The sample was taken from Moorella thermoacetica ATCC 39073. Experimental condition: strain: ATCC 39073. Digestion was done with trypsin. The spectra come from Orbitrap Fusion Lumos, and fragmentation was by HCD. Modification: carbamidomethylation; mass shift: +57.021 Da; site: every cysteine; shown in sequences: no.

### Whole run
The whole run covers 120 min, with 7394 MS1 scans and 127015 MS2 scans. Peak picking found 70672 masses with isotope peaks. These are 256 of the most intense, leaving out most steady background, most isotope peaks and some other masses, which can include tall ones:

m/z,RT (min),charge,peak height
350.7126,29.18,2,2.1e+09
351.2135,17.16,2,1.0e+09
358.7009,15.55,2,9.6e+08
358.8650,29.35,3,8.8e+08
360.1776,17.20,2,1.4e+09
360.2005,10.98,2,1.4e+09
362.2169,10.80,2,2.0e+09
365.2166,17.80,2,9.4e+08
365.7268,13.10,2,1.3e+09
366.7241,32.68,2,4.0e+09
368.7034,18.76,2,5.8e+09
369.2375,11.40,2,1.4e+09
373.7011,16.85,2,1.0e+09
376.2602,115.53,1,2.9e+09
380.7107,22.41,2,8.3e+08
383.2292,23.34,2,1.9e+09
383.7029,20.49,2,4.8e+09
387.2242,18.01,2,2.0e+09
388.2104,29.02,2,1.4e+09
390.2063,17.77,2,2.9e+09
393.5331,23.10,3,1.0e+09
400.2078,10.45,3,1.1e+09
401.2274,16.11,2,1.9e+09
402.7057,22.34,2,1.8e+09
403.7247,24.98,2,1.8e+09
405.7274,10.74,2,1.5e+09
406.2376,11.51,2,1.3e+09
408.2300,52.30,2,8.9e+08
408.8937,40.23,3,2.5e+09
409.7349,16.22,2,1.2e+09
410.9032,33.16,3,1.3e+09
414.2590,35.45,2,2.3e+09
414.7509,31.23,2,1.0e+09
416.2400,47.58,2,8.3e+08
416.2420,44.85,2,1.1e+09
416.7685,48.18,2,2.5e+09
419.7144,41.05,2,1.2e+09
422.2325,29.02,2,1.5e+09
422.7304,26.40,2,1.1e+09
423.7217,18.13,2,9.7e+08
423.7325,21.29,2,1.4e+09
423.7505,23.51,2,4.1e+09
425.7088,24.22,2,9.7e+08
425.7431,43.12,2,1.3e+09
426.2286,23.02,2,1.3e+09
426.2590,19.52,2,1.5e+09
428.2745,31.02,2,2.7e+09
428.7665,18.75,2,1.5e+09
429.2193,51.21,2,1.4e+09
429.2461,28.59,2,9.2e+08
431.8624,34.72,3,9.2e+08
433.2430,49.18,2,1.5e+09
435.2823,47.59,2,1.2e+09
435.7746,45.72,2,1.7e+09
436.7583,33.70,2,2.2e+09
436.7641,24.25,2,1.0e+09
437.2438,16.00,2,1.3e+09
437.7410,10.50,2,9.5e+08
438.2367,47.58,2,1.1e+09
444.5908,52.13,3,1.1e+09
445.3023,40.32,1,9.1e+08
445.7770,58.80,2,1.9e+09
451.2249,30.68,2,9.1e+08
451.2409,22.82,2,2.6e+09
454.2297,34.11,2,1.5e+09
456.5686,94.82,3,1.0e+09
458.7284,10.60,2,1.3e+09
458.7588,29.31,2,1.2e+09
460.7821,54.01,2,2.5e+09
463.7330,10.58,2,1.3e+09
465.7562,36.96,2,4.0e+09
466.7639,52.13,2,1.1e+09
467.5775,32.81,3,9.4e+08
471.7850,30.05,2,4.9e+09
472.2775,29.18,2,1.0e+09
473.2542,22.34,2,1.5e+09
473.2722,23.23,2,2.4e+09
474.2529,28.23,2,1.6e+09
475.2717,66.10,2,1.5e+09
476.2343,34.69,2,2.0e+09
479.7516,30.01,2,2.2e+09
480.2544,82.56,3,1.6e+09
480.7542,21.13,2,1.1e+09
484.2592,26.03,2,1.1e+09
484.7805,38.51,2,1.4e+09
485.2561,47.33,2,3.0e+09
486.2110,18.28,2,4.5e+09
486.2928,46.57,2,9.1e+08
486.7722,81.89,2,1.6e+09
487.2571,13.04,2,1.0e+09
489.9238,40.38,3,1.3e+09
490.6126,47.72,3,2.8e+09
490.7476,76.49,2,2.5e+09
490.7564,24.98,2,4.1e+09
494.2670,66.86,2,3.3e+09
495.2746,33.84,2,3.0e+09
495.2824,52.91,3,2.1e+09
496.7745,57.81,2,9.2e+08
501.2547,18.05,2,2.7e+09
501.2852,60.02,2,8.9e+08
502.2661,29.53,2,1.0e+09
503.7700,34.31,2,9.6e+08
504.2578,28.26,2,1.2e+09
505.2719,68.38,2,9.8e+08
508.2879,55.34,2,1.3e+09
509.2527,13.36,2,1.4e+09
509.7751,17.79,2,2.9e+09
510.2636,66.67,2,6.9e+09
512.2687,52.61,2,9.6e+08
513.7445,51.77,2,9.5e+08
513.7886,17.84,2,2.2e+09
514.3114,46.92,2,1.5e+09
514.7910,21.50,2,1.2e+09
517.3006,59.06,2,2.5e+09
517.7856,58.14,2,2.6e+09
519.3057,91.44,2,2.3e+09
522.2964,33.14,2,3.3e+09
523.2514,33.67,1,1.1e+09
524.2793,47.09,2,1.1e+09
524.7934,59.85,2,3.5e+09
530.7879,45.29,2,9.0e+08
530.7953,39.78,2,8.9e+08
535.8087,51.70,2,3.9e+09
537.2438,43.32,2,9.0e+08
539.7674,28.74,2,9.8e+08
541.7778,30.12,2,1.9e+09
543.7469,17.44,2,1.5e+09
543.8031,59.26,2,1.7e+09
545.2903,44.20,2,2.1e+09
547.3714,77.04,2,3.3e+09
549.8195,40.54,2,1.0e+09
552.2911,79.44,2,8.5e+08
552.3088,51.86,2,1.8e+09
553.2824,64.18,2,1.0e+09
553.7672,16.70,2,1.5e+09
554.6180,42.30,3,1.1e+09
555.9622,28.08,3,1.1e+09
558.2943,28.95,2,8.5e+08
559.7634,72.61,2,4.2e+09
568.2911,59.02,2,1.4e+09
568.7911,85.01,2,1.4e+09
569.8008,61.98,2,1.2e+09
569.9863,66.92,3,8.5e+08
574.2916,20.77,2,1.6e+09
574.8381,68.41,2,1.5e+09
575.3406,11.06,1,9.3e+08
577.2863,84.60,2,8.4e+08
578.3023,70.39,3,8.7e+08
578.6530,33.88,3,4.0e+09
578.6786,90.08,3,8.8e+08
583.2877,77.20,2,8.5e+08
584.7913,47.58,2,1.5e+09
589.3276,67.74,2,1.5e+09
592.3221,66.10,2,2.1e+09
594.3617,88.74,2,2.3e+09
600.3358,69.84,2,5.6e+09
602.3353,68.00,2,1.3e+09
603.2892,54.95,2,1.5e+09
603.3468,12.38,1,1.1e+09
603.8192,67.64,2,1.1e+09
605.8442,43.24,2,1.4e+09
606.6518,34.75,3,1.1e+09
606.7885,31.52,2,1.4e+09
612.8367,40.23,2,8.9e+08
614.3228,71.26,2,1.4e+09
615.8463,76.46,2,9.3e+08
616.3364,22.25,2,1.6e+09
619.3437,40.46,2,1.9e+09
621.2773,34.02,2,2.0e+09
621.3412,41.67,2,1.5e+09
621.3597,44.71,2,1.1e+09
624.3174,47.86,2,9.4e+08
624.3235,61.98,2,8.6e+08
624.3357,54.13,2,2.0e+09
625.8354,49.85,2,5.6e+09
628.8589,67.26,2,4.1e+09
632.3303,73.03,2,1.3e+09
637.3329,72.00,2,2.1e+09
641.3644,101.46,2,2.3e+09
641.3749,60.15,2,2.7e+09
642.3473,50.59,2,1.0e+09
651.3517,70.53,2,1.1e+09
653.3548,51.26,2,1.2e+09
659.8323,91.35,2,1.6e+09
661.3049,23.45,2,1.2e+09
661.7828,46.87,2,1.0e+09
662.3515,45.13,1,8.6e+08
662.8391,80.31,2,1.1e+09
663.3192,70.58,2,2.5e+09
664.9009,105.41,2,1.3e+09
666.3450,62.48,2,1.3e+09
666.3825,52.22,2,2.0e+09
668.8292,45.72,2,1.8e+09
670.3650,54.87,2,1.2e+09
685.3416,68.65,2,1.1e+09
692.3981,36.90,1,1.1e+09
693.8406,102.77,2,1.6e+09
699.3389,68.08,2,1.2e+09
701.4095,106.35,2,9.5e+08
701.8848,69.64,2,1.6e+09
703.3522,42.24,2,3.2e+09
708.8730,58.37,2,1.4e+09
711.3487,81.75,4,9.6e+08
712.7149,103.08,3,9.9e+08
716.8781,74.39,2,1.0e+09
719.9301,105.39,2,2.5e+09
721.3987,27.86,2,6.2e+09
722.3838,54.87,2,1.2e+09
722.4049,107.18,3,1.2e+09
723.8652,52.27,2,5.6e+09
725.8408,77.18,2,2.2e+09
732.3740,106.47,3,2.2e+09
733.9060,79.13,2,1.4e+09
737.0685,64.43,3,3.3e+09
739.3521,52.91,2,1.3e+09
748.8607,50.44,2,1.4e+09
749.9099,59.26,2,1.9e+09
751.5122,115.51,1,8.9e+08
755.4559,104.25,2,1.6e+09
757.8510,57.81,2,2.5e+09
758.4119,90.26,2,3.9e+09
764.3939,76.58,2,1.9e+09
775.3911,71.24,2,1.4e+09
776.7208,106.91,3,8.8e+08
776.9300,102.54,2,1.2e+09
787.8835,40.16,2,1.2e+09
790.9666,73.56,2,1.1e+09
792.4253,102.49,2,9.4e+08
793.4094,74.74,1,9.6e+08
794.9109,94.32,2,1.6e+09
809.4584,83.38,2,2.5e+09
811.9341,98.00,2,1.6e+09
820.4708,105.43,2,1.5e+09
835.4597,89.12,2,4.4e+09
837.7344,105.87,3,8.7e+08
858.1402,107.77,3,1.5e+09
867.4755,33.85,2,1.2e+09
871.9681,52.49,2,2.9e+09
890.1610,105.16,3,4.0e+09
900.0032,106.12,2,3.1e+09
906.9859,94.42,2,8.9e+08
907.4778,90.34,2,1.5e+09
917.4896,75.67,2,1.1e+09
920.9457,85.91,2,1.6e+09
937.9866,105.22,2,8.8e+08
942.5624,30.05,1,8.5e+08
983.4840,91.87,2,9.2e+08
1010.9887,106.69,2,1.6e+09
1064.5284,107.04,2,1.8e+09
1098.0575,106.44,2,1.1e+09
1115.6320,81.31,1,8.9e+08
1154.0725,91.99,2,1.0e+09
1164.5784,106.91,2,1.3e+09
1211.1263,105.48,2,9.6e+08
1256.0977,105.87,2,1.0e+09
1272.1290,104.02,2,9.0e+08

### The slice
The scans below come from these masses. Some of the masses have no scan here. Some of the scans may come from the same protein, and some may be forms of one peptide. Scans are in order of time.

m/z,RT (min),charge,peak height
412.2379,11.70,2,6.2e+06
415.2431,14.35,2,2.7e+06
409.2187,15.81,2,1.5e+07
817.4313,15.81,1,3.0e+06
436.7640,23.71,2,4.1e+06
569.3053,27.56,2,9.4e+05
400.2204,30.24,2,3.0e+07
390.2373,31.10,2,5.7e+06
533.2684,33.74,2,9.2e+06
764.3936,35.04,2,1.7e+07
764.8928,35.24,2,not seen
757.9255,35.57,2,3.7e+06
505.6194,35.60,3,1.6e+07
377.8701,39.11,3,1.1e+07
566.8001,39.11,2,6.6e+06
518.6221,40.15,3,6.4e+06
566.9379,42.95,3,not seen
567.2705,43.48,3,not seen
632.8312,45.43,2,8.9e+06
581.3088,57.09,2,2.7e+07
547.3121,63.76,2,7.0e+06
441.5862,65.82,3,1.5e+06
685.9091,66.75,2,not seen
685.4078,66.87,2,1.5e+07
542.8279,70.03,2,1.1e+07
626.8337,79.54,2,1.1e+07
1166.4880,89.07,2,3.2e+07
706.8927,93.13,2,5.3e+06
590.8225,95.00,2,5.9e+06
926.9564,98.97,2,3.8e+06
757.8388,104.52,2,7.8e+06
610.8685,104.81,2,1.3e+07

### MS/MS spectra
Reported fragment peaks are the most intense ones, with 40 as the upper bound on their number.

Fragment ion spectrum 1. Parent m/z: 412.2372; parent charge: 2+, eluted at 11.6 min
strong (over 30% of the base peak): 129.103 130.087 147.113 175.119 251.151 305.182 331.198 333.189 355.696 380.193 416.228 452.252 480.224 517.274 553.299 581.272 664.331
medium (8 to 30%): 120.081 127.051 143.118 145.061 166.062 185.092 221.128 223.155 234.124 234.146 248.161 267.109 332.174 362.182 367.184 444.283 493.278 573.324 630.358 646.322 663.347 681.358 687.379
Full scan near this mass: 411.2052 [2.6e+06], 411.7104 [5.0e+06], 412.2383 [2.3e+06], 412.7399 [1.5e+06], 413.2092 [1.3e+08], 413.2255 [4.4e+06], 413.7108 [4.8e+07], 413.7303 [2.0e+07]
Best match: LHELPSK
Probability: 99%
Also possible: n/a
Protein: Spore protein YkvP/CgeB glycosyl transferase-like domain-containing protein (Moth_0759, Q2RKG2)
Fragment assignments: 129.103 is y1-H2O | 130.087 is y1-NH3 | 147.113 is y1 | 223.155 is a2 | 234.146 is y2 | 251.151 is b2 | 331.198 is y3 | 355.696 is y6²⁺ | 362.182 is b3-H2O | 380.193 is b3 | 444.283 is y4 | 493.278 is b4 | 573.324 is y5
Probable co-eluting peptide: GSQTFGTK (2+, m/z 413.21): 145.061 is b2 | 248.161 is y2 | 305.182 is y3 | 452.252 is y4 | 553.299 is y5 | 681.358 is y6

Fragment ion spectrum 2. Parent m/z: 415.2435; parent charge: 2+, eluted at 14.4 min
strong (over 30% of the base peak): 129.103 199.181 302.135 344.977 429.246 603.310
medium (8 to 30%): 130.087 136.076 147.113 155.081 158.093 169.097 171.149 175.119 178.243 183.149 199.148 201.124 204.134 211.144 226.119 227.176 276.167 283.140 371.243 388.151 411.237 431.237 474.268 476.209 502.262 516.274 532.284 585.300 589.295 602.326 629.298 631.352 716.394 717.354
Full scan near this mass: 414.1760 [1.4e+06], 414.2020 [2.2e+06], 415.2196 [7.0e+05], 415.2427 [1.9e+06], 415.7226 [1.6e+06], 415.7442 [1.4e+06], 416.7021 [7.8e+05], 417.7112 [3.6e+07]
Best match: LISSPGAGK
Probability: 99%
Also possible: n/a
Protein: Hydrogenase accessory protein HypB (Moth_2180, Q2RGH0)
Fragment assignments: 129.103 is y1-H2O | 130.087 is y1-NH3 | 147.113 is y1 | 199.181 is a2 | 204.134 is y2 | 226.119 is int PGA | 227.176 is b2 | 283.140 is int PGAG | 429.246 is y5 | 516.274 is y6 | 585.300 is y7-H2O | 603.310 is y7 | 716.394 is y8

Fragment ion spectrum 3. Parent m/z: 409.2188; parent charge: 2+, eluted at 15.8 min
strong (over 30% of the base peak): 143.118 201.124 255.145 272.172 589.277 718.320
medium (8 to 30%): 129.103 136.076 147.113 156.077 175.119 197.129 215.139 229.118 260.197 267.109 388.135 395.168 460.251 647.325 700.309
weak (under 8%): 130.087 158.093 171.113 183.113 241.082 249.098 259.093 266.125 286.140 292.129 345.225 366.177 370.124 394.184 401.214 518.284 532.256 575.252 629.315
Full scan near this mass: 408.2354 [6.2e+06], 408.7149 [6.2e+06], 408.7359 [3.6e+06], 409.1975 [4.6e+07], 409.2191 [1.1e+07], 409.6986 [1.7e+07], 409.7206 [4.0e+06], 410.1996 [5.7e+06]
Best match: AVEEEIK
Probability: 90%
Also possible: n/a
Protein: Hydrogenase accessory protein HypB (Moth_2180, Q2RGH0)
Fragment assignments: 129.103 is y1-H2O | 130.087 is y1-NH3 | 143.118 is a2 | 147.113 is y1 | 171.113 is b2 | 260.197 is y2 | 518.284 is y4 | 629.315 is y5-H2O | 647.325 is y5
Probable co-eluting peptide: VEGMEPR (2+, m/z 409.20): 175.119 is y1 | 229.118 is b2 | 272.172 is y2 | 286.140 is b3 | 401.214 is y3 | 532.256 is y4 | 589.277 is y5 | 718.320 is y6

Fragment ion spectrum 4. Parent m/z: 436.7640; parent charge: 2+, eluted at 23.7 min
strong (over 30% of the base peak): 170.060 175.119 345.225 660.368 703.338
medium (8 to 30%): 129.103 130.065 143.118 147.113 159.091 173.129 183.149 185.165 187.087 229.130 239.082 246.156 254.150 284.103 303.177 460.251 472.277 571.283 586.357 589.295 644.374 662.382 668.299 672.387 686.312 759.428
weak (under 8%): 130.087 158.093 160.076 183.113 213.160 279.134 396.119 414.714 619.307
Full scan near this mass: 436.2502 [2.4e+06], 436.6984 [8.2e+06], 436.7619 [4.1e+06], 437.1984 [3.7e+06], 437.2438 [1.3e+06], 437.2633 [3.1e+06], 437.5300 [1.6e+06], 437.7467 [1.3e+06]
Best match: LVATVVDR
Probability: 90%
Also possible: n/a
Protein: ABC-type transport system involved in multi-copper enzyme maturation, permease component (Moth_0961, Q2RJW3)
Fragment assignments: 158.093 is y1-NH3 | 175.119 is y1 | 185.165 is a2 | 213.160 is b2 | 660.368 is y6 | 759.428 is y7

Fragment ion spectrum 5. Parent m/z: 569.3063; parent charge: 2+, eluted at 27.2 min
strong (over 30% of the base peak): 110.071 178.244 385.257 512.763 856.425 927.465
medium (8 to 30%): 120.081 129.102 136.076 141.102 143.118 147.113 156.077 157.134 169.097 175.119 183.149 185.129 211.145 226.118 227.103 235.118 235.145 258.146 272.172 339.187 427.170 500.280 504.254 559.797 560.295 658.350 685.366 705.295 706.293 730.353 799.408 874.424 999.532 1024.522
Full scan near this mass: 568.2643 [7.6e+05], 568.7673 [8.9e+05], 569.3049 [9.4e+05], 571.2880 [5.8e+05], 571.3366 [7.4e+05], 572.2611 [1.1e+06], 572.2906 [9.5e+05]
Best match: LPAGNGQDIPR
Probability: 99%
Also possible: n/a
Protein: ABC-type transport system involved in multi-copper enzyme maturation, permease component (Moth_0961, Q2RJW3)
Fragment assignments: 141.102 is int PA-CO | 169.097 is int PA | 175.119 is y1 | 183.149 is a2 | 211.145 is b2 | 226.118 is int PAG | 272.172 is y2 | 385.257 is y3 | 500.280 is y4 | 504.254 is y10-NH3²⁺ | 512.763 is y10²⁺ | 560.295 is prec-H2O²⁺ | 685.366 is y6 | 799.408 is y7 | 856.425 is y8 | 927.465 is y9 | 1024.522 is y10

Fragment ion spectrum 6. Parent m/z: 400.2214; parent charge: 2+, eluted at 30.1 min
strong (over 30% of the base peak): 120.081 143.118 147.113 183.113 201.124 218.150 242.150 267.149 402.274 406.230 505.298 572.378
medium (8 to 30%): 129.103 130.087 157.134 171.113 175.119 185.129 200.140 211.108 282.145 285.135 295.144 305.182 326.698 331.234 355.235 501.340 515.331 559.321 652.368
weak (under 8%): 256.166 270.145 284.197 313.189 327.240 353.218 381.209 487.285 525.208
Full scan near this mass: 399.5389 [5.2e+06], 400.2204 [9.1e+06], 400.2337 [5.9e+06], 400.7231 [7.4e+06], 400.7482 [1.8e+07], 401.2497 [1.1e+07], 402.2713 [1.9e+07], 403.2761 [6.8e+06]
Best match: FFVTSAK
Probability: 99%
Also possible: n/a
Protein: Hydrogenase accessory protein HypB (Moth_2180, Q2RGH0)
Fragment assignments: 120.081 is Imm-F | 129.103 is y1-H2O | 130.087 is y1-NH3 | 147.113 is y1 | 200.140 is y2-H2O | 201.124 is y2-NH3 | 218.150 is y2 | 267.149 is a2 | 295.144 is b2 | 305.182 is y3 | 406.230 is y4 | 487.285 is y5-H2O | 505.298 is y5 | 652.368 is y6

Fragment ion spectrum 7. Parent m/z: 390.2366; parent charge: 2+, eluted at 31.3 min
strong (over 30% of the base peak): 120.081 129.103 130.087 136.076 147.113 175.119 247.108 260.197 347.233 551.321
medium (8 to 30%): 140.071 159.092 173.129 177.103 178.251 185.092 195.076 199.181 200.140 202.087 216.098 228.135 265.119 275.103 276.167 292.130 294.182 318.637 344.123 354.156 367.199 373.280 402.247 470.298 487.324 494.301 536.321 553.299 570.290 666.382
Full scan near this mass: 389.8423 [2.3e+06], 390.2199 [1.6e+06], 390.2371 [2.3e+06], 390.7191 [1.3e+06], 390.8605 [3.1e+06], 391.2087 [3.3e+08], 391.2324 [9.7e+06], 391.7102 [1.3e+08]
Best match: ILSVGYK
Probability: 98%
Also possible: n/a
Protein: Nucleotidyl transferase (Moth_0757, Q2RKG4)
Fragment assignments: 129.103 is y1-H2O | 130.087 is y1-NH3 | 136.076 is Imm-Y | 147.113 is y1 | 199.181 is a2 | 367.199 is y3 | 470.298 is b5 | 553.299 is y5 | 666.382 is y6

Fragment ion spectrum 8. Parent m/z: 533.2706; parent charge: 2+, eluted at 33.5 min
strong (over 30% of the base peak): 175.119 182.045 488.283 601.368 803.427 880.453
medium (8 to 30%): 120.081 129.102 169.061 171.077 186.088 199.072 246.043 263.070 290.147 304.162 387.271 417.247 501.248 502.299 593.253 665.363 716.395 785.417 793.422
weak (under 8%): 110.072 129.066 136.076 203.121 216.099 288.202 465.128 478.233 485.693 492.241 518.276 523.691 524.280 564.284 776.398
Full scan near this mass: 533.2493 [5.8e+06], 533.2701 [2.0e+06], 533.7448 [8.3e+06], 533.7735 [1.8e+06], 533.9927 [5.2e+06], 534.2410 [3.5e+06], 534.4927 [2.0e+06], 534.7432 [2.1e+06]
Best match: GQSQYDVLR
Probability: 99%
Also possible: n/a
Protein: Spore protein YkvP/CgeB glycosyl transferase-like domain-containing protein (Moth_0759, Q2RKG2)
Fragment assignments: 136.076 is Imm-Y | 169.061 is b2-NH3 | 175.119 is y1 | 186.088 is b2 | 288.202 is y2 | 387.271 is y3 | 502.299 is y4 | 665.363 is y5 | 776.398 is y6-NH3 | 793.422 is y6 | 880.453 is y7
Probable co-eluting peptide: DM[Oxidation]SDLAIER (2+, m/z 533.25): 263.070 is b2 | 304.162 is y2 | 417.247 is y3 | 465.128 is b4 | 488.283 is y4 | 601.368 is y5 | 716.395 is y6 | 803.427 is y7

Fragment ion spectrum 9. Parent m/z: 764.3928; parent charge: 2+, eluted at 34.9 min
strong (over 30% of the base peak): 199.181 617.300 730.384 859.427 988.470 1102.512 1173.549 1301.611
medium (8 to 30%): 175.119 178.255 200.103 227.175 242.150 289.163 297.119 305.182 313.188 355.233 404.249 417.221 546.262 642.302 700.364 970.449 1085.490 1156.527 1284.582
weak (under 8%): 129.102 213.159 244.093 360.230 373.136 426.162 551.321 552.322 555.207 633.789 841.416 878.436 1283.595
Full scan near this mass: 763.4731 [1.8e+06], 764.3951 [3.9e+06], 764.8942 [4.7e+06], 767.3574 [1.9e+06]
Best match: ILQANEEIAEQNR
Probability: 99%
Also possible: n/a
Protein: Hydrogenase accessory protein HypB (Moth_2180, Q2RGH0)
Fragment assignments: 175.119 is y1 | 199.181 is a2 | 200.103 is int QA | 227.175 is b2 | 242.150 is int LQ | 244.093 is int NE | 289.163 is y2 | 313.188 is int LQA | 355.233 is b3 | 373.136 is int NEE | 417.221 is y3 | 546.262 is y4 | 617.300 is y5 | 642.302 is y11-H2O²⁺ | 730.384 is y6 | 841.416 is y7-H2O | 859.427 is y7 | 988.470 is y8 | 1085.490 is y9-NH3 | 1102.512 is y9 | 1156.527 is y10-NH3 | 1173.549 is y10 | 1283.595 is y11-H2O | 1284.582 is y11-NH3 | 1301.611 is y11

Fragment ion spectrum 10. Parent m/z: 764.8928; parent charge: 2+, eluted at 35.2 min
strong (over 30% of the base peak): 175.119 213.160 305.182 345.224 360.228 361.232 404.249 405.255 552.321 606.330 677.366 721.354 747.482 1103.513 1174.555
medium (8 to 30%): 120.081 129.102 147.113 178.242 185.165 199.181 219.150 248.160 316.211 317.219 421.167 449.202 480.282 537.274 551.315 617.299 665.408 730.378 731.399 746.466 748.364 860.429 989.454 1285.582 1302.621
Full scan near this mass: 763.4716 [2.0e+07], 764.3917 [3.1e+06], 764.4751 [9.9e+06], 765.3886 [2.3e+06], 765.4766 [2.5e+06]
Best match: ILQANEEIAEQNR picked at isotope +1
Probability: 40%
Also possible: ILQAN[Deamidated]EEIAEQNR (confidence 15%)
Either deamidation, or the instrument picked a heavier isotope.
Protein: Hydrogenase accessory protein HypB (Moth_2180, Q2RGH0), if the peptide is right
Fragment assignments (best match): 175.119 is y1 | 199.181 is a2 | 617.299 is y5 | 730.378 is y6

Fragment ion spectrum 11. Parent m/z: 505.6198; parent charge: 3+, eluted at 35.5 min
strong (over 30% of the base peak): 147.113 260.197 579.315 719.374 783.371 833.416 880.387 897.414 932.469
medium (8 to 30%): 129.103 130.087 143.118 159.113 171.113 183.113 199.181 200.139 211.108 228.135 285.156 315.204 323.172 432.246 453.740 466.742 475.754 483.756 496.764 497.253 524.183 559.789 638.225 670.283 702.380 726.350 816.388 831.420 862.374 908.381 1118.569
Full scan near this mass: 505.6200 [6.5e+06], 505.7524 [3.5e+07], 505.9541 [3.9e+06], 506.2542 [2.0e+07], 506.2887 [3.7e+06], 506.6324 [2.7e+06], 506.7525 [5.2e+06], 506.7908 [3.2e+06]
Best match: VALLSVTEGSDKPAK
Probability: 99%
Also possible: n/a
Protein: Hydrogenase accessory protein HypB (Moth_2180, Q2RGH0)
Fragment assignments: 129.103 is y1-H2O | 130.087 is y1-NH3 | 143.118 is a2 | 147.113 is y1 | 171.113 is b2 | 200.139 is y2-H2O | 315.204 is y3 | 466.742 is y9²⁺ | 559.789 is y11²⁺ | 702.380 is y7 | 831.420 is y8 | 932.469 is y9 | 1118.569 is y11
Probable co-eluting peptide: INGM[Oxidation]FGDIK (2+, m/z 505.75): 228.135 is b2 | 260.197 is y2 | 285.156 is b3 | 432.246 is y4 | 579.315 is y5 | 726.350 is y6 | 783.371 is y7 | 897.414 is y8

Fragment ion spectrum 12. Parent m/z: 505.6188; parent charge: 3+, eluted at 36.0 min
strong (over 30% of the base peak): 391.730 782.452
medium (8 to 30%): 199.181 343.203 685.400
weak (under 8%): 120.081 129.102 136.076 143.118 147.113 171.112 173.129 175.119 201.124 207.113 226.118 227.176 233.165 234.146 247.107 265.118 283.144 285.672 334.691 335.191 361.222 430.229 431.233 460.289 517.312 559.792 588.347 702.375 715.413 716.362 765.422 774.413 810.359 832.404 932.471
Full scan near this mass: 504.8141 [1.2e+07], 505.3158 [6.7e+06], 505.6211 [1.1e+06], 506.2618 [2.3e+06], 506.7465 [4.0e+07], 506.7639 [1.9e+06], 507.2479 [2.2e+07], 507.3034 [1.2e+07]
Same precursor as scan 11. Recurring here: that scan's b2, y1, y7, y9 and y11²⁺.
Best match: VALLSVTEGSDKPAK
Probability: 90%
Also possible: n/a
Protein: Hydrogenase accessory protein HypB (Moth_2180, Q2RGH0)
Fragment assignments: 129.102 is y1-H2O | 143.118 is a2 | 147.113 is y1 | 171.112 is b2 | 201.124 is y2-NH3 | 559.792 is y11²⁺ | 702.375 is y7 | 932.471 is y9
Probable co-eluting peptide: ILPPQVVSR (2+, m/z 504.81): 175.119 is y1 | 227.176 is b2 | 361.222 is y3 | 460.289 is y4 | 588.347 is y5 | 685.400 is y6 | 782.452 is y7

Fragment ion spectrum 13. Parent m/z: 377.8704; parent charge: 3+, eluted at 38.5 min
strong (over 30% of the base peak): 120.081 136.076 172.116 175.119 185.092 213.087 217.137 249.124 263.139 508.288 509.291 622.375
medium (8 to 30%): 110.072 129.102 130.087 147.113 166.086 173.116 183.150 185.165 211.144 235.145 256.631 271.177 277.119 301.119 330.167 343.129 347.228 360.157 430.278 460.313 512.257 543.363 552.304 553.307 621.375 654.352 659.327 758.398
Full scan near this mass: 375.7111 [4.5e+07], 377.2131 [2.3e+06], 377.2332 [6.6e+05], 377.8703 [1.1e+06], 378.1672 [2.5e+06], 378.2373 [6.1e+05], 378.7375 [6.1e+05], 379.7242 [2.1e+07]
Best match: YPLVFHEAR
Probability: 99%
Also possible: n/a
Protein: Hydrogenase accessory protein HypB (Moth_2180, Q2RGH0)
Fragment assignments: 110.072 is Imm-H | 120.081 is Imm-F | 136.076 is Imm-Y | 175.119 is y1 | 256.631 is y4²⁺ | 330.167 is y5²⁺ | 512.257 is y4 | 659.327 is y5 | 758.398 is y6

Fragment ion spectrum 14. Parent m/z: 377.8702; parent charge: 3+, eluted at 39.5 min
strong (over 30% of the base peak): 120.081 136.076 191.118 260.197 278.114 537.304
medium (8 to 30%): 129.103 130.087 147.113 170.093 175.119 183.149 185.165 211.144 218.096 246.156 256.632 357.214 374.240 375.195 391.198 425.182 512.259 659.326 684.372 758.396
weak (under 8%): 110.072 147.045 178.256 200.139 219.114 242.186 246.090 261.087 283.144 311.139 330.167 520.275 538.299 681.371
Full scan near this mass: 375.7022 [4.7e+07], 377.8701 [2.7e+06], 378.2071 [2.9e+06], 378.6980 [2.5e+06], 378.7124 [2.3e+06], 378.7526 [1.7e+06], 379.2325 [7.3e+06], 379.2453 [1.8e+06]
The same precursor as scan 13. Shared peaks include that scan's y1, y4, y4²⁺, y5, y5²⁺ and y6.
Best match: YPLVFHEAR
Probability: 99%
Also possible: n/a
Protein: Hydrogenase accessory protein HypB (Moth_2180, Q2RGH0)
Fragment assignments: 110.072 is Imm-H | 120.081 is Imm-F | 136.076 is Imm-Y | 175.119 is y1 | 246.156 is y2 | 256.632 is y4²⁺ | 330.167 is y5²⁺ | 375.195 is y3 | 512.259 is y4 | 659.326 is y5 | 758.396 is y6

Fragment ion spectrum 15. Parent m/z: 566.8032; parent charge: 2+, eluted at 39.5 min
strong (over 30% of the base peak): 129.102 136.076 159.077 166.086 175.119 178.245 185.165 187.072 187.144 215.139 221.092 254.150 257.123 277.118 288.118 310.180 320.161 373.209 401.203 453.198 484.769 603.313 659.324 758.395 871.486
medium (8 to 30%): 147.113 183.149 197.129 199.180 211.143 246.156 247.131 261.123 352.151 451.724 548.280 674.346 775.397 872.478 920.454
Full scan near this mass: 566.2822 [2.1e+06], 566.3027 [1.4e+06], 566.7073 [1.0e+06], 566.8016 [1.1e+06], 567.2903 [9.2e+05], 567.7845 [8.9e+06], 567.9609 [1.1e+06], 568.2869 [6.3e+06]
Best match: YPLVFHEAR picked at isotope +1
Probability: 99%
Also possible: n/a
Protein: Hydrogenase accessory protein HypB (Moth_2180, Q2RGH0)
Fragment assignments: 136.076 is Imm-Y | 175.119 is y1 | 246.156 is y2 | 261.123 is b2 | 484.769 is y8²⁺ | 659.324 is y5 | 758.395 is y6 | 871.486 is y7

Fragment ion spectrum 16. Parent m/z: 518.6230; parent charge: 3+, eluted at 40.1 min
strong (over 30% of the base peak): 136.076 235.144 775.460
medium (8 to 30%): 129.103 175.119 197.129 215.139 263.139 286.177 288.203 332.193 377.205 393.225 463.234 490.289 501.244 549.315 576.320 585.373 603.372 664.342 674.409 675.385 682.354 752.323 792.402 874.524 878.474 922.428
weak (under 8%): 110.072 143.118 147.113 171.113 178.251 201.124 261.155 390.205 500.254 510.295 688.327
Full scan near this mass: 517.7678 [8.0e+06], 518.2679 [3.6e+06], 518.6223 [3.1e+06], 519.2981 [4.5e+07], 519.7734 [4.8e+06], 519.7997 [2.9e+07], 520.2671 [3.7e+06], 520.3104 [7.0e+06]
Best match: VEARPEPVVIMAGGK picked at isotope +1
Probability: 98%
Also possible: n/a
Protein: Nucleotidyl transferase (Moth_0757, Q2RKG4)
Fragment assignments: 129.103 is y1-H2O | 147.113 is y1 | 201.124 is a2 | 261.155 is y3 | 332.193 is y4 | 390.205 is b7²⁺ | 463.234 is y5 | 576.320 is y6 | 664.342 is b6-H2O | 675.385 is y7 | 682.354 is b6 | 878.474 is b8

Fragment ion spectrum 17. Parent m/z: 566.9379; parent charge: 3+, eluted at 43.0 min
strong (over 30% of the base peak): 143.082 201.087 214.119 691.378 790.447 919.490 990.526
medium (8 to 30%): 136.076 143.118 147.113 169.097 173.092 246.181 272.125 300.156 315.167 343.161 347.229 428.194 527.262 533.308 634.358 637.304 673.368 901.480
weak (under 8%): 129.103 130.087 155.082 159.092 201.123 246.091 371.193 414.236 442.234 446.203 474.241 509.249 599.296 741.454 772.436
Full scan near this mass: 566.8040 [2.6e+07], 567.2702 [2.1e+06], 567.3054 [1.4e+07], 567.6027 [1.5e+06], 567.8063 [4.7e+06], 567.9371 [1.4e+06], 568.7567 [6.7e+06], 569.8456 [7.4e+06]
Best match: SHINFVNSYYGNQR
Probability: 60%
Also possible: n/a
Protein: Spore protein YkvP/CgeB glycosyl transferase-like domain-containing protein (Moth_0759, Q2RKG2), if the peptide is right
Fragment assignments: 136.076 is Imm-Y | 300.156 is b5²⁺ | 474.241 is y4 | 599.296 is b5 | 637.304 is y5
Probable co-eluting peptide: AAAEVGTWTVK (2+, m/z 566.80): 143.082 is b2 | 147.113 is y1 | 214.119 is b3 | 246.181 is y2 | 343.161 is b4 | 347.229 is y3 | 533.308 is y4 | 634.358 is y5 | 691.378 is y6 | 790.447 is y7 | 919.490 is y8 | 990.526 is y9

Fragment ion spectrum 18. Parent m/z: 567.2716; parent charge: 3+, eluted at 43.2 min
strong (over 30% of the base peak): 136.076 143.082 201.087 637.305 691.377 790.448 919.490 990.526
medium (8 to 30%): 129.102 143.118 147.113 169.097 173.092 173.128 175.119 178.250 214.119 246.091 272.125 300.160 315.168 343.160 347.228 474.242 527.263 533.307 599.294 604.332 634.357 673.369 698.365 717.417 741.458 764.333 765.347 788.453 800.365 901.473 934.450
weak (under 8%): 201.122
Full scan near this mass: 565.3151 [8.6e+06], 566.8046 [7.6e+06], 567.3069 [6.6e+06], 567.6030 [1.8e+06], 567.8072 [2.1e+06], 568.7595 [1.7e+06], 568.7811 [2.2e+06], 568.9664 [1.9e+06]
Best match: SHINFVNSYYGNQR picked at isotope +1
Probability: 90%
Also possible: n/a
Protein: Spore protein YkvP/CgeB glycosyl transferase-like domain-containing protein (Moth_0759, Q2RKG2)
Fragment assignments: 136.076 is Imm-Y | 175.119 is y1 | 474.242 is y4 | 599.294 is b5 | 637.305 is y5 | 698.365 is b6 | 800.365 is y6

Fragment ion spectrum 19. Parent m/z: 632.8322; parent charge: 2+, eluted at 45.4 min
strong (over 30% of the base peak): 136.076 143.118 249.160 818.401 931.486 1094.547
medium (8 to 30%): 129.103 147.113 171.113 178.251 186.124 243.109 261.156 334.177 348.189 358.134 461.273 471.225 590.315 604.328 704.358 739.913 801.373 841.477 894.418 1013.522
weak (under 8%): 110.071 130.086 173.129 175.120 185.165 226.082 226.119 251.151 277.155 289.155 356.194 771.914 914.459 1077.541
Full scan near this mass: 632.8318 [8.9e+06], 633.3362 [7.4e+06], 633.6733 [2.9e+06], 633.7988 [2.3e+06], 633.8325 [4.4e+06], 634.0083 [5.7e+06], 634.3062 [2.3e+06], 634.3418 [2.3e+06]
Best match: GIYLNNELSNK
Probability: 99%
Also possible: n/a
Protein: Spore protein YkvP/CgeB glycosyl transferase-like domain-containing protein (Moth_0759, Q2RKG2)
Fragment assignments: 129.103 is y1-H2O | 130.086 is y1-NH3 | 136.076 is Imm-Y | 143.118 is a2 | 147.113 is y1 | 171.113 is b2 | 249.160 is int IY-CO | 261.156 is y2 | 277.155 is int IY | 334.177 is b3 | 348.189 is y3 | 358.134 is int NNE | 461.273 is y4 | 590.315 is y5 | 704.358 is y6 | 801.373 is y7-NH3 | 818.401 is y7 | 914.459 is y8-NH3 | 931.486 is y8 | 1094.547 is y9

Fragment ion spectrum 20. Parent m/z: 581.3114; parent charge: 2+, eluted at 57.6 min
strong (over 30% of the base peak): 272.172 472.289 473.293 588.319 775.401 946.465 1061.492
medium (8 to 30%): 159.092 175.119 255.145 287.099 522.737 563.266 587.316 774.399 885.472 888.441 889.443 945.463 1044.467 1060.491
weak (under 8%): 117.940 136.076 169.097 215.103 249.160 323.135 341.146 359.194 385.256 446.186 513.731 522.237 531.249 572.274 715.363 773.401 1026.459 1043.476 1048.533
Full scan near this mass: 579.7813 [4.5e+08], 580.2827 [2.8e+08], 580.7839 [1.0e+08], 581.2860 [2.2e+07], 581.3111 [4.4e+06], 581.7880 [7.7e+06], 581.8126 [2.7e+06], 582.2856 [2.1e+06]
Best match: IYGLLENPDK
Probability: 90%
Also possible: n/a
Protein: Spore protein YkvP/CgeB glycosyl transferase-like domain-containing protein (Moth_0759, Q2RKG2)
Fragment assignments: 136.076 is Imm-Y | 249.160 is a2 | 359.194 is y3 | 715.363 is y6 | 885.472 is y8 | 1048.533 is y9

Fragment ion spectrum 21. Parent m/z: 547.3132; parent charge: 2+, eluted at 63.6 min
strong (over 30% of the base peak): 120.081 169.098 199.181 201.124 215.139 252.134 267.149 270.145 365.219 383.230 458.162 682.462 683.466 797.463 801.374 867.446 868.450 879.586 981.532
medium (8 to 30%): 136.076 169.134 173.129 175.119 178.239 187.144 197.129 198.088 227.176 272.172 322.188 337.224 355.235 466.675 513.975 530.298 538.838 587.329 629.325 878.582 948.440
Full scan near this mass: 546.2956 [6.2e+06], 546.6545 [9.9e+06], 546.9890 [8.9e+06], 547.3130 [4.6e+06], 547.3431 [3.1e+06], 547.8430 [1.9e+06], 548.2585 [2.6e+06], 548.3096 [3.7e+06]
Best match: ILDVIETYK
Probability: 60%
Also possible: n/a
Protein: Spore protein YkvP/CgeB glycosyl transferase-like domain-containing protein (Moth_0759, Q2RKG2), if the peptide is right
Fragment assignments: 136.076 is Imm-Y | 199.181 is a2 | 227.176 is b2 | 867.446 is y7

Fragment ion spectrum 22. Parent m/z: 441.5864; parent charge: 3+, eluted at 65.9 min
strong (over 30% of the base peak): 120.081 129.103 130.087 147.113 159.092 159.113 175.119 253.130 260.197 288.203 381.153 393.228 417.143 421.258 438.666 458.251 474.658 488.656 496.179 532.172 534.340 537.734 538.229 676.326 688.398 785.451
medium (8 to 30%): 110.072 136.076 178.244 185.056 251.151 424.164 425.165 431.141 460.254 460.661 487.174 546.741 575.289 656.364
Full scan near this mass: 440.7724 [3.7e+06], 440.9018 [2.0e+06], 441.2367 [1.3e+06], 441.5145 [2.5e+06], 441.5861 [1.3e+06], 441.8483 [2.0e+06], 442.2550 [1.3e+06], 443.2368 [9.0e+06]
Best match: HLLGIITDGDIR
Probability: 99%
Also possible: n/a
Protein: Nucleotidyl transferase (Moth_0757, Q2RKG4)
Fragment assignments: 110.072 is Imm-H | 175.119 is y1 | 251.151 is b2 | 288.203 is y2 | 421.258 is b4 | 460.254 is y4 | 534.340 is b5 | 676.326 is y6

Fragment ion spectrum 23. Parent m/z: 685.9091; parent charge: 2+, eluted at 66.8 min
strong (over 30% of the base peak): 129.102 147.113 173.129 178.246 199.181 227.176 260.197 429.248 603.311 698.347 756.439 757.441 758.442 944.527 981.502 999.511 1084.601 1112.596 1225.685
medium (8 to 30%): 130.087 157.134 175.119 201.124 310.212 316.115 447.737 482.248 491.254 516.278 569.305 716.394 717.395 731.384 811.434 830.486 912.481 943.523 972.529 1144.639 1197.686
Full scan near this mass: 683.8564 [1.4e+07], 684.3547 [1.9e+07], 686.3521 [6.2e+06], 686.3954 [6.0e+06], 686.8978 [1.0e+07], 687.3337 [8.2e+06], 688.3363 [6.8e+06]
Best match: ILTVNLISSPGAGK picked at isotope +1
Probability: 50%
Also possible: LLTVNLISSPGAGK picked at isotope +1 (confidence 50%)
Mass alone cannot separate the I and L versions.
Protein: Hydrogenase accessory protein HypB (Moth_2180, Q2RGH0)
Fragment assignments (best match): 129.102 is y1-H2O | 130.087 is y1-NH3 | 147.113 is y1 | 199.181 is a2 | 227.176 is b2 | 310.212 is b3-H2O | 429.248 is y5 | 516.278 is y6 | 603.311 is y7 | 716.394 is y8 | 717.395 is y8 13C | 943.523 is y10 | 944.527 is y10 13C

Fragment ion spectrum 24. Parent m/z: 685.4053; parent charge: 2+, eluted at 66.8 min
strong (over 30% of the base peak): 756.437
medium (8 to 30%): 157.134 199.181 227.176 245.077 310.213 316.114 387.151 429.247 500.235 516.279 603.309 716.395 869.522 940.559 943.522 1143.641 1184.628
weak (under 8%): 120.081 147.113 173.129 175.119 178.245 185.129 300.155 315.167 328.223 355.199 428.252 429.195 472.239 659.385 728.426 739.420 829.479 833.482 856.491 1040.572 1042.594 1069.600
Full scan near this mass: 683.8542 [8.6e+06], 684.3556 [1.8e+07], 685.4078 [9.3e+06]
Best match: ILTVNLISSPGAGK
Probability: 50%
Also possible: LLTVNLISSPGAGK (confidence 50%)
Mass alone cannot separate the I and L versions.
Protein: Hydrogenase accessory protein HypB (Moth_2180, Q2RGH0)
Fragment assignments (best match): 147.113 is y1 | 199.181 is a2 | 227.176 is b2 | 310.213 is b3-H2O | 315.167 is y4-NH3 | 328.223 is b3 | 428.252 is int LTVN | 429.247 is y5 | 516.279 is y6 | 603.309 is y7 | 716.395 is y8 | 829.479 is y9 | 943.522 is y10 | 1042.594 is y11 | 1143.641 is y12

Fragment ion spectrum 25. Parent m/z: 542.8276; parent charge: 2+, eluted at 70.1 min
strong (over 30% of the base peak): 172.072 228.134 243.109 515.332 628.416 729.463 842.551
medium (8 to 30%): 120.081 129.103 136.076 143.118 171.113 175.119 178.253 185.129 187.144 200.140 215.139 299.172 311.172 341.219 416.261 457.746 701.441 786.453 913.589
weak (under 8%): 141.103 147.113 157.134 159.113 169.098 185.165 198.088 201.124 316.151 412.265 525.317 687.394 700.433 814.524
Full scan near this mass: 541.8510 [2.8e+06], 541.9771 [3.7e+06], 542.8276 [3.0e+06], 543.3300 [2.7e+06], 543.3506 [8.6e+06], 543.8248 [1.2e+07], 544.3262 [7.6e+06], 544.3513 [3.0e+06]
Best match: GNALTIVGALR
Probability: 99%
Also possible: n/a
Protein: Nucleotidyl transferase (Moth_0757, Q2RKG4)
Fragment assignments: 157.134 is int AL-CO | 172.072 is b2 | 175.119 is y1 | 185.129 is int AL | 187.144 is int LT-CO | 215.139 is int LT | 228.134 is int VGA | 243.109 is b3 | 299.172 is int NAL | 341.219 is int IVGA | 416.261 is y4 | 515.332 is y5 | 628.416 is y6 | 729.463 is y7 | 842.551 is y8 | 913.589 is y9

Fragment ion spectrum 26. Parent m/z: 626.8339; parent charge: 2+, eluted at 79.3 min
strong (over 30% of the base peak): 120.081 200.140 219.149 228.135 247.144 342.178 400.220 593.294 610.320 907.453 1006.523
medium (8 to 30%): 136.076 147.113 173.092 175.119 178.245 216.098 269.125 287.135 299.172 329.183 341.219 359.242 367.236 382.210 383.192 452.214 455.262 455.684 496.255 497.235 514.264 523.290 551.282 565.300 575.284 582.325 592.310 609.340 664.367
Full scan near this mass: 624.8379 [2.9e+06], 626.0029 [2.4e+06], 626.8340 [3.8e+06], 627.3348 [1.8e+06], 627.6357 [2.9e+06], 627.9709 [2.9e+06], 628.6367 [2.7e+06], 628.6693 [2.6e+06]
Best match: VFVDQLGEAFK
Probability: 99%
Also possible: n/a
Protein: Spore protein YkvP/CgeB glycosyl transferase-like domain-containing protein (Moth_0759, Q2RKG2)
Fragment assignments: 120.081 is Imm-F | 147.113 is y1 | 219.149 is a2 | 247.144 is b2 | 299.172 is int QLG | 551.282 is y5 | 664.367 is y6 | 907.453 is y8 | 1006.523 is y9

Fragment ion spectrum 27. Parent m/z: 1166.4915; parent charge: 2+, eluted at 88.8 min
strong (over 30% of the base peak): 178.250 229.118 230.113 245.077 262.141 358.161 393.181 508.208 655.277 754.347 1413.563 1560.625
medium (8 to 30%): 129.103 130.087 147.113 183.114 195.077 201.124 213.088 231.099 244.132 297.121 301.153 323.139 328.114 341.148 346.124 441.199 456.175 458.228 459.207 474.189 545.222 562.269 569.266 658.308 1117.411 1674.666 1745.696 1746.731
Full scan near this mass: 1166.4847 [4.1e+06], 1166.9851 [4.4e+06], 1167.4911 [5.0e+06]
Best match: none found

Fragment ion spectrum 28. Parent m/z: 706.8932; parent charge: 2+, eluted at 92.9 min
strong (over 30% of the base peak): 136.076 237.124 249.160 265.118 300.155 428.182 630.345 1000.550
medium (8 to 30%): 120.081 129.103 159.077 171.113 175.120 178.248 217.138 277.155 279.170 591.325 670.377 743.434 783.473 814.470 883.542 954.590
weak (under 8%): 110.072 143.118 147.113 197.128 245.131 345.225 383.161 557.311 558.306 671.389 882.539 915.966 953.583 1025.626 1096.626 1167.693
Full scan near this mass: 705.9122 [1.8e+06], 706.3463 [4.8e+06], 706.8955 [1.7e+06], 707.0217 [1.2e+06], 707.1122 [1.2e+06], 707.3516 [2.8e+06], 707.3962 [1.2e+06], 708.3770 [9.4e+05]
Best match: LGEIWALPGESLK
Probability: 99%
Also possible: n/a
Protein: Nucleotidyl transferase (Moth_0757, Q2RKG4)
Fragment assignments: 129.103 is y1-H2O | 143.118 is a2 | 147.113 is y1 | 171.113 is b2 | 300.155 is b3 | 557.311 is y10²⁺ | 630.345 is y6 | 743.434 is y7 | 814.470 is y8 | 1000.550 is y9

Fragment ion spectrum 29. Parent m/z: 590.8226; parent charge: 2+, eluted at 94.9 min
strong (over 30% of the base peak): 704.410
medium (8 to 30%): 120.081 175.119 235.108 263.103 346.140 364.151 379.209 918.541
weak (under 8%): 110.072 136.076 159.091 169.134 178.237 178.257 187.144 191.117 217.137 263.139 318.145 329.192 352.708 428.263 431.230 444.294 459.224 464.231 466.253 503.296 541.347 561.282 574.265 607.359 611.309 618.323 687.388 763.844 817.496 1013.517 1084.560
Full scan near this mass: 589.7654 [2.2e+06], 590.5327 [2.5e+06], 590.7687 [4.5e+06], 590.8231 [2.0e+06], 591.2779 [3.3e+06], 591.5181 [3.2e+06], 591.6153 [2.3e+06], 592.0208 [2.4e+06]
Best match: DFTIPYGVLR
Probability: 99%
Also possible: n/a
Protein: Nucleotidyl transferase (Moth_0757, Q2RKG4)
Fragment assignments: 120.081 is Imm-F | 136.076 is Imm-Y | 175.119 is y1 | 235.108 is a2 | 263.103 is b2 | 318.145 is int PYG | 346.140 is b3-H2O | 352.708 is y6²⁺ | 364.151 is b3 | 431.230 is int IPYG | 444.294 is y4 | 459.224 is b4-H2O | 607.359 is y5 | 687.388 is y6-NH3 | 704.410 is y6 | 817.496 is y7 | 918.541 is y8

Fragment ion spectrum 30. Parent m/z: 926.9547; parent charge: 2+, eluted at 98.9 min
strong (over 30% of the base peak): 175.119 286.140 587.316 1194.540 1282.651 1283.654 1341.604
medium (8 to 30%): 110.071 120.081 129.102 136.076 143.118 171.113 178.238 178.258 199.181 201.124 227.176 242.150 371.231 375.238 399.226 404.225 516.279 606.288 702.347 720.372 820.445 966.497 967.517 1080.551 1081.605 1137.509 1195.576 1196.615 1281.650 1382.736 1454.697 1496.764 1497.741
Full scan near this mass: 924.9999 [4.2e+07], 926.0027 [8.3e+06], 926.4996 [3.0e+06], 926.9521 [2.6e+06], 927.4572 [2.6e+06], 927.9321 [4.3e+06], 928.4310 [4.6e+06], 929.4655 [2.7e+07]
Best match: GIDILFGGSYQDPDSIR
Probability: 99%
Also possible: n/a
Protein: Spore protein YkvP/CgeB glycosyl transferase-like domain-containing protein (Moth_0759, Q2RKG2)
Fragment assignments: 120.081 is Imm-F | 136.076 is Imm-Y | 143.118 is a2 | 171.113 is b2 | 175.119 is y1 | 199.181 is int IL-CO | 201.124 is int SI | 227.176 is int IL | 286.140 is b3 | 371.231 is a4 | 375.238 is y3 | 399.226 is b4 | 587.316 is y5 | 702.347 is y6 | 1137.509 is y10 | 1194.540 is y11 | 1341.604 is y12 | 1454.697 is y13

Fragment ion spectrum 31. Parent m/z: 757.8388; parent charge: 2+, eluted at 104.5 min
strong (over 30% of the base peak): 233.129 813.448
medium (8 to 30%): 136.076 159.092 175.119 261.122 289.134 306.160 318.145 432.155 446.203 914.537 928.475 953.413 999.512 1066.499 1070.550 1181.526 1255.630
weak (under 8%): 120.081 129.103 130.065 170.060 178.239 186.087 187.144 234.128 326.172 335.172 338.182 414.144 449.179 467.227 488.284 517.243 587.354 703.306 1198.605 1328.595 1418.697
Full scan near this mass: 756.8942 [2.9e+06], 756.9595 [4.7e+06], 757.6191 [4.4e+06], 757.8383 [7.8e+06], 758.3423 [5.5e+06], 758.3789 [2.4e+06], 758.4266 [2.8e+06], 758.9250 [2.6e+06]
Best match: WFDIGQWDEYR
Probability: 99%
Also possible: n/a
Protein: Nucleotidyl transferase (Moth_0757, Q2RKG4)
Fragment assignments: 120.081 is Imm-F | 136.076 is Imm-Y | 159.092 is Imm-W | 175.119 is y1 | 306.160 is a2 | 338.182 is y2 | 449.179 is b3 | 467.227 is y3 | 953.413 is y7 | 1066.499 is y8 | 1181.526 is y9 | 1328.595 is y10

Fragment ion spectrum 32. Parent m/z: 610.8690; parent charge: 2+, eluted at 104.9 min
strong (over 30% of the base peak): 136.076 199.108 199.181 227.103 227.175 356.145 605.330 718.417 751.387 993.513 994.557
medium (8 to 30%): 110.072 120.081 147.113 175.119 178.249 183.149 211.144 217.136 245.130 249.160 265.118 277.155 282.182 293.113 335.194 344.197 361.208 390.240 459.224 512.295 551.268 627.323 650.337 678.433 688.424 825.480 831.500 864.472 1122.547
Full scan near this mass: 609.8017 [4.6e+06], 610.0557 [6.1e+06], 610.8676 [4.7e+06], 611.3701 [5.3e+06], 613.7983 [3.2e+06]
Best match: LIYLLPFVDK
Probability: 99%
Also possible: n/a
Protein: Spore protein YkvP/CgeB glycosyl transferase-like domain-containing protein (Moth_0759, Q2RKG2)
Fragment assignments: 120.081 is Imm-F | 136.076 is Imm-Y | 147.113 is y1 | 183.149 is int LP-CO | 199.181 is a2 | 211.144 is int LP | 217.136 is int PF-CO | 227.175 is b2 | 245.130 is int PF | 249.160 is int IY-CO | 277.155 is int IY | 344.197 is int PFV | 361.208 is y3 | 390.240 is b3 | 459.224 is int PFVD | 605.330 is y5 | 718.417 is y6 | 831.500 is y7 | 994.557 is y8

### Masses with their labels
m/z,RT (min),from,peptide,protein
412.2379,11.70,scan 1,LHELPSK,Spore protein YkvP/CgeB glycosyl transferase-like domain-containing protein (Q2RKG2)
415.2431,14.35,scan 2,LISSPGAGK,Hydrogenase accessory protein HypB (Q2RGH0)
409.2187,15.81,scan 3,AVEEEIK,Hydrogenase accessory protein HypB (Q2RGH0)
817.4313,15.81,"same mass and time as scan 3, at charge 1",AVEEEIK,Hydrogenase accessory protein HypB (Q2RGH0)
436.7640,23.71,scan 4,LVATVVDR,"ABC-type transport system involved in multi-copper enzyme maturation, permease component (Q2RJW3)"
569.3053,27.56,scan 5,LPAGNGQDIPR,"ABC-type transport system involved in multi-copper enzyme maturation, permease component (Q2RJW3)"
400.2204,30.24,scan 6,FFVTSAK,Hydrogenase accessory protein HypB (Q2RGH0)
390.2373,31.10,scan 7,ILSVGYK,Nucleotidyl transferase (Q2RKG4)
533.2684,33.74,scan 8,GQSQYDVLR,Spore protein YkvP/CgeB glycosyl transferase-like domain-containing protein (Q2RKG2)
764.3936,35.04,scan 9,ILQANEEIAEQNR,Hydrogenase accessory protein HypB (Q2RGH0)
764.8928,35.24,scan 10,ILQANEEIAEQNR picked at isotope +1 (only a guess),"Hydrogenase accessory protein HypB (Q2RGH0), if the peptide is right"
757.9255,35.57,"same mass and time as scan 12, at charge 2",VALLSVTEGSDKPAK,Hydrogenase accessory protein HypB (Q2RGH0)
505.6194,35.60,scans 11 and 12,VALLSVTEGSDKPAK,Hydrogenase accessory protein HypB (Q2RGH0)
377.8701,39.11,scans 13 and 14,YPLVFHEAR,Hydrogenase accessory protein HypB (Q2RGH0)
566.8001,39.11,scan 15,YPLVFHEAR picked at isotope +1,Hydrogenase accessory protein HypB (Q2RGH0)
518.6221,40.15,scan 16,VEARPEPVVIMAGGK picked at isotope +1,Nucleotidyl transferase (Q2RKG4)
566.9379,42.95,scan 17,SHINFVNSYYGNQR (uncertain),"Spore protein YkvP/CgeB glycosyl transferase-like domain-containing protein (Q2RKG2), if the peptide is right"
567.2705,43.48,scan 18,SHINFVNSYYGNQR picked at isotope +1,Spore protein YkvP/CgeB glycosyl transferase-like domain-containing protein (Q2RKG2)
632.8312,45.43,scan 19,GIYLNNELSNK,Spore protein YkvP/CgeB glycosyl transferase-like domain-containing protein (Q2RKG2)
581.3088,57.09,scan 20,IYGLLENPDK,Spore protein YkvP/CgeB glycosyl transferase-like domain-containing protein (Q2RKG2)
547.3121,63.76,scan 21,ILDVIETYK (uncertain),"Spore protein YkvP/CgeB glycosyl transferase-like domain-containing protein (Q2RKG2), if the peptide is right"
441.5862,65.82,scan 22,HLLGIITDGDIR,Nucleotidyl transferase (Q2RKG4)
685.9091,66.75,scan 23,ILTVNLISSPGAGK picked at isotope +1 (I or L uncertain),Hydrogenase accessory protein HypB (Q2RGH0)
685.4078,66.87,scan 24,ILTVNLISSPGAGK (I or L uncertain),Hydrogenase accessory protein HypB (Q2RGH0)
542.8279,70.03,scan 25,GNALTIVGALR,Nucleotidyl transferase (Q2RKG4)
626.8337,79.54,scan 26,VFVDQLGEAFK,Spore protein YkvP/CgeB glycosyl transferase-like domain-containing protein (Q2RKG2)
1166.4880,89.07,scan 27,no label,-
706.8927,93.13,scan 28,LGEIWALPGESLK,Nucleotidyl transferase (Q2RKG4)
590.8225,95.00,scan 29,DFTIPYGVLR,Nucleotidyl transferase (Q2RKG4)
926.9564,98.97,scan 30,GIDILFGGSYQDPDSIR,Spore protein YkvP/CgeB glycosyl transferase-like domain-containing protein (Q2RKG2)
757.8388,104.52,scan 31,WFDIGQWDEYR,Nucleotidyl transferase (Q2RKG4)
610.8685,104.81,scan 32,LIYLLPFVDK,Spore protein YkvP/CgeB glycosyl transferase-like domain-containing protein (Q2RKG2)

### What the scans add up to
- Scans 1, 8, 18, 19, 20, 26, 30 and 32: 8 peptides of Spore protein YkvP/CgeB glycosyl transferase-like domain-containing protein (Moth_0759, Q2RKG2). These scans cover residues 9-28, 114-127, 155-171, 212-232 and 343-359 of its 400 residues. Scans 17 and 21 may belong here too.
- Scans 2, 3, 6, 9, 11, 12, 13, 14, 15, 23 and 24: 7 peptides of Hydrogenase accessory protein HypB (Moth_2180, Q2RGH0). These scans cover residues 5-17, 23-36, 129-152, 171-177 and 185-191 of its 217 residues. Scan 10 may belong here too.
- Scans 4 and 5: 2 peptides of ABC-type transport system involved in multi-copper enzyme maturation, permease component (Moth_0961, Q2RJW3). These scans cover residues 229-247 of its 292 residues.
- Scans 7, 16, 22, 25, 28, 29 and 31: 7 peptides of Nucleotidyl transferase (Moth_0757, Q2RKG4). These scans cover residues 8-20, 42-53, 121-135, 175-181, 249-269 and 334-344 of its 354 residues.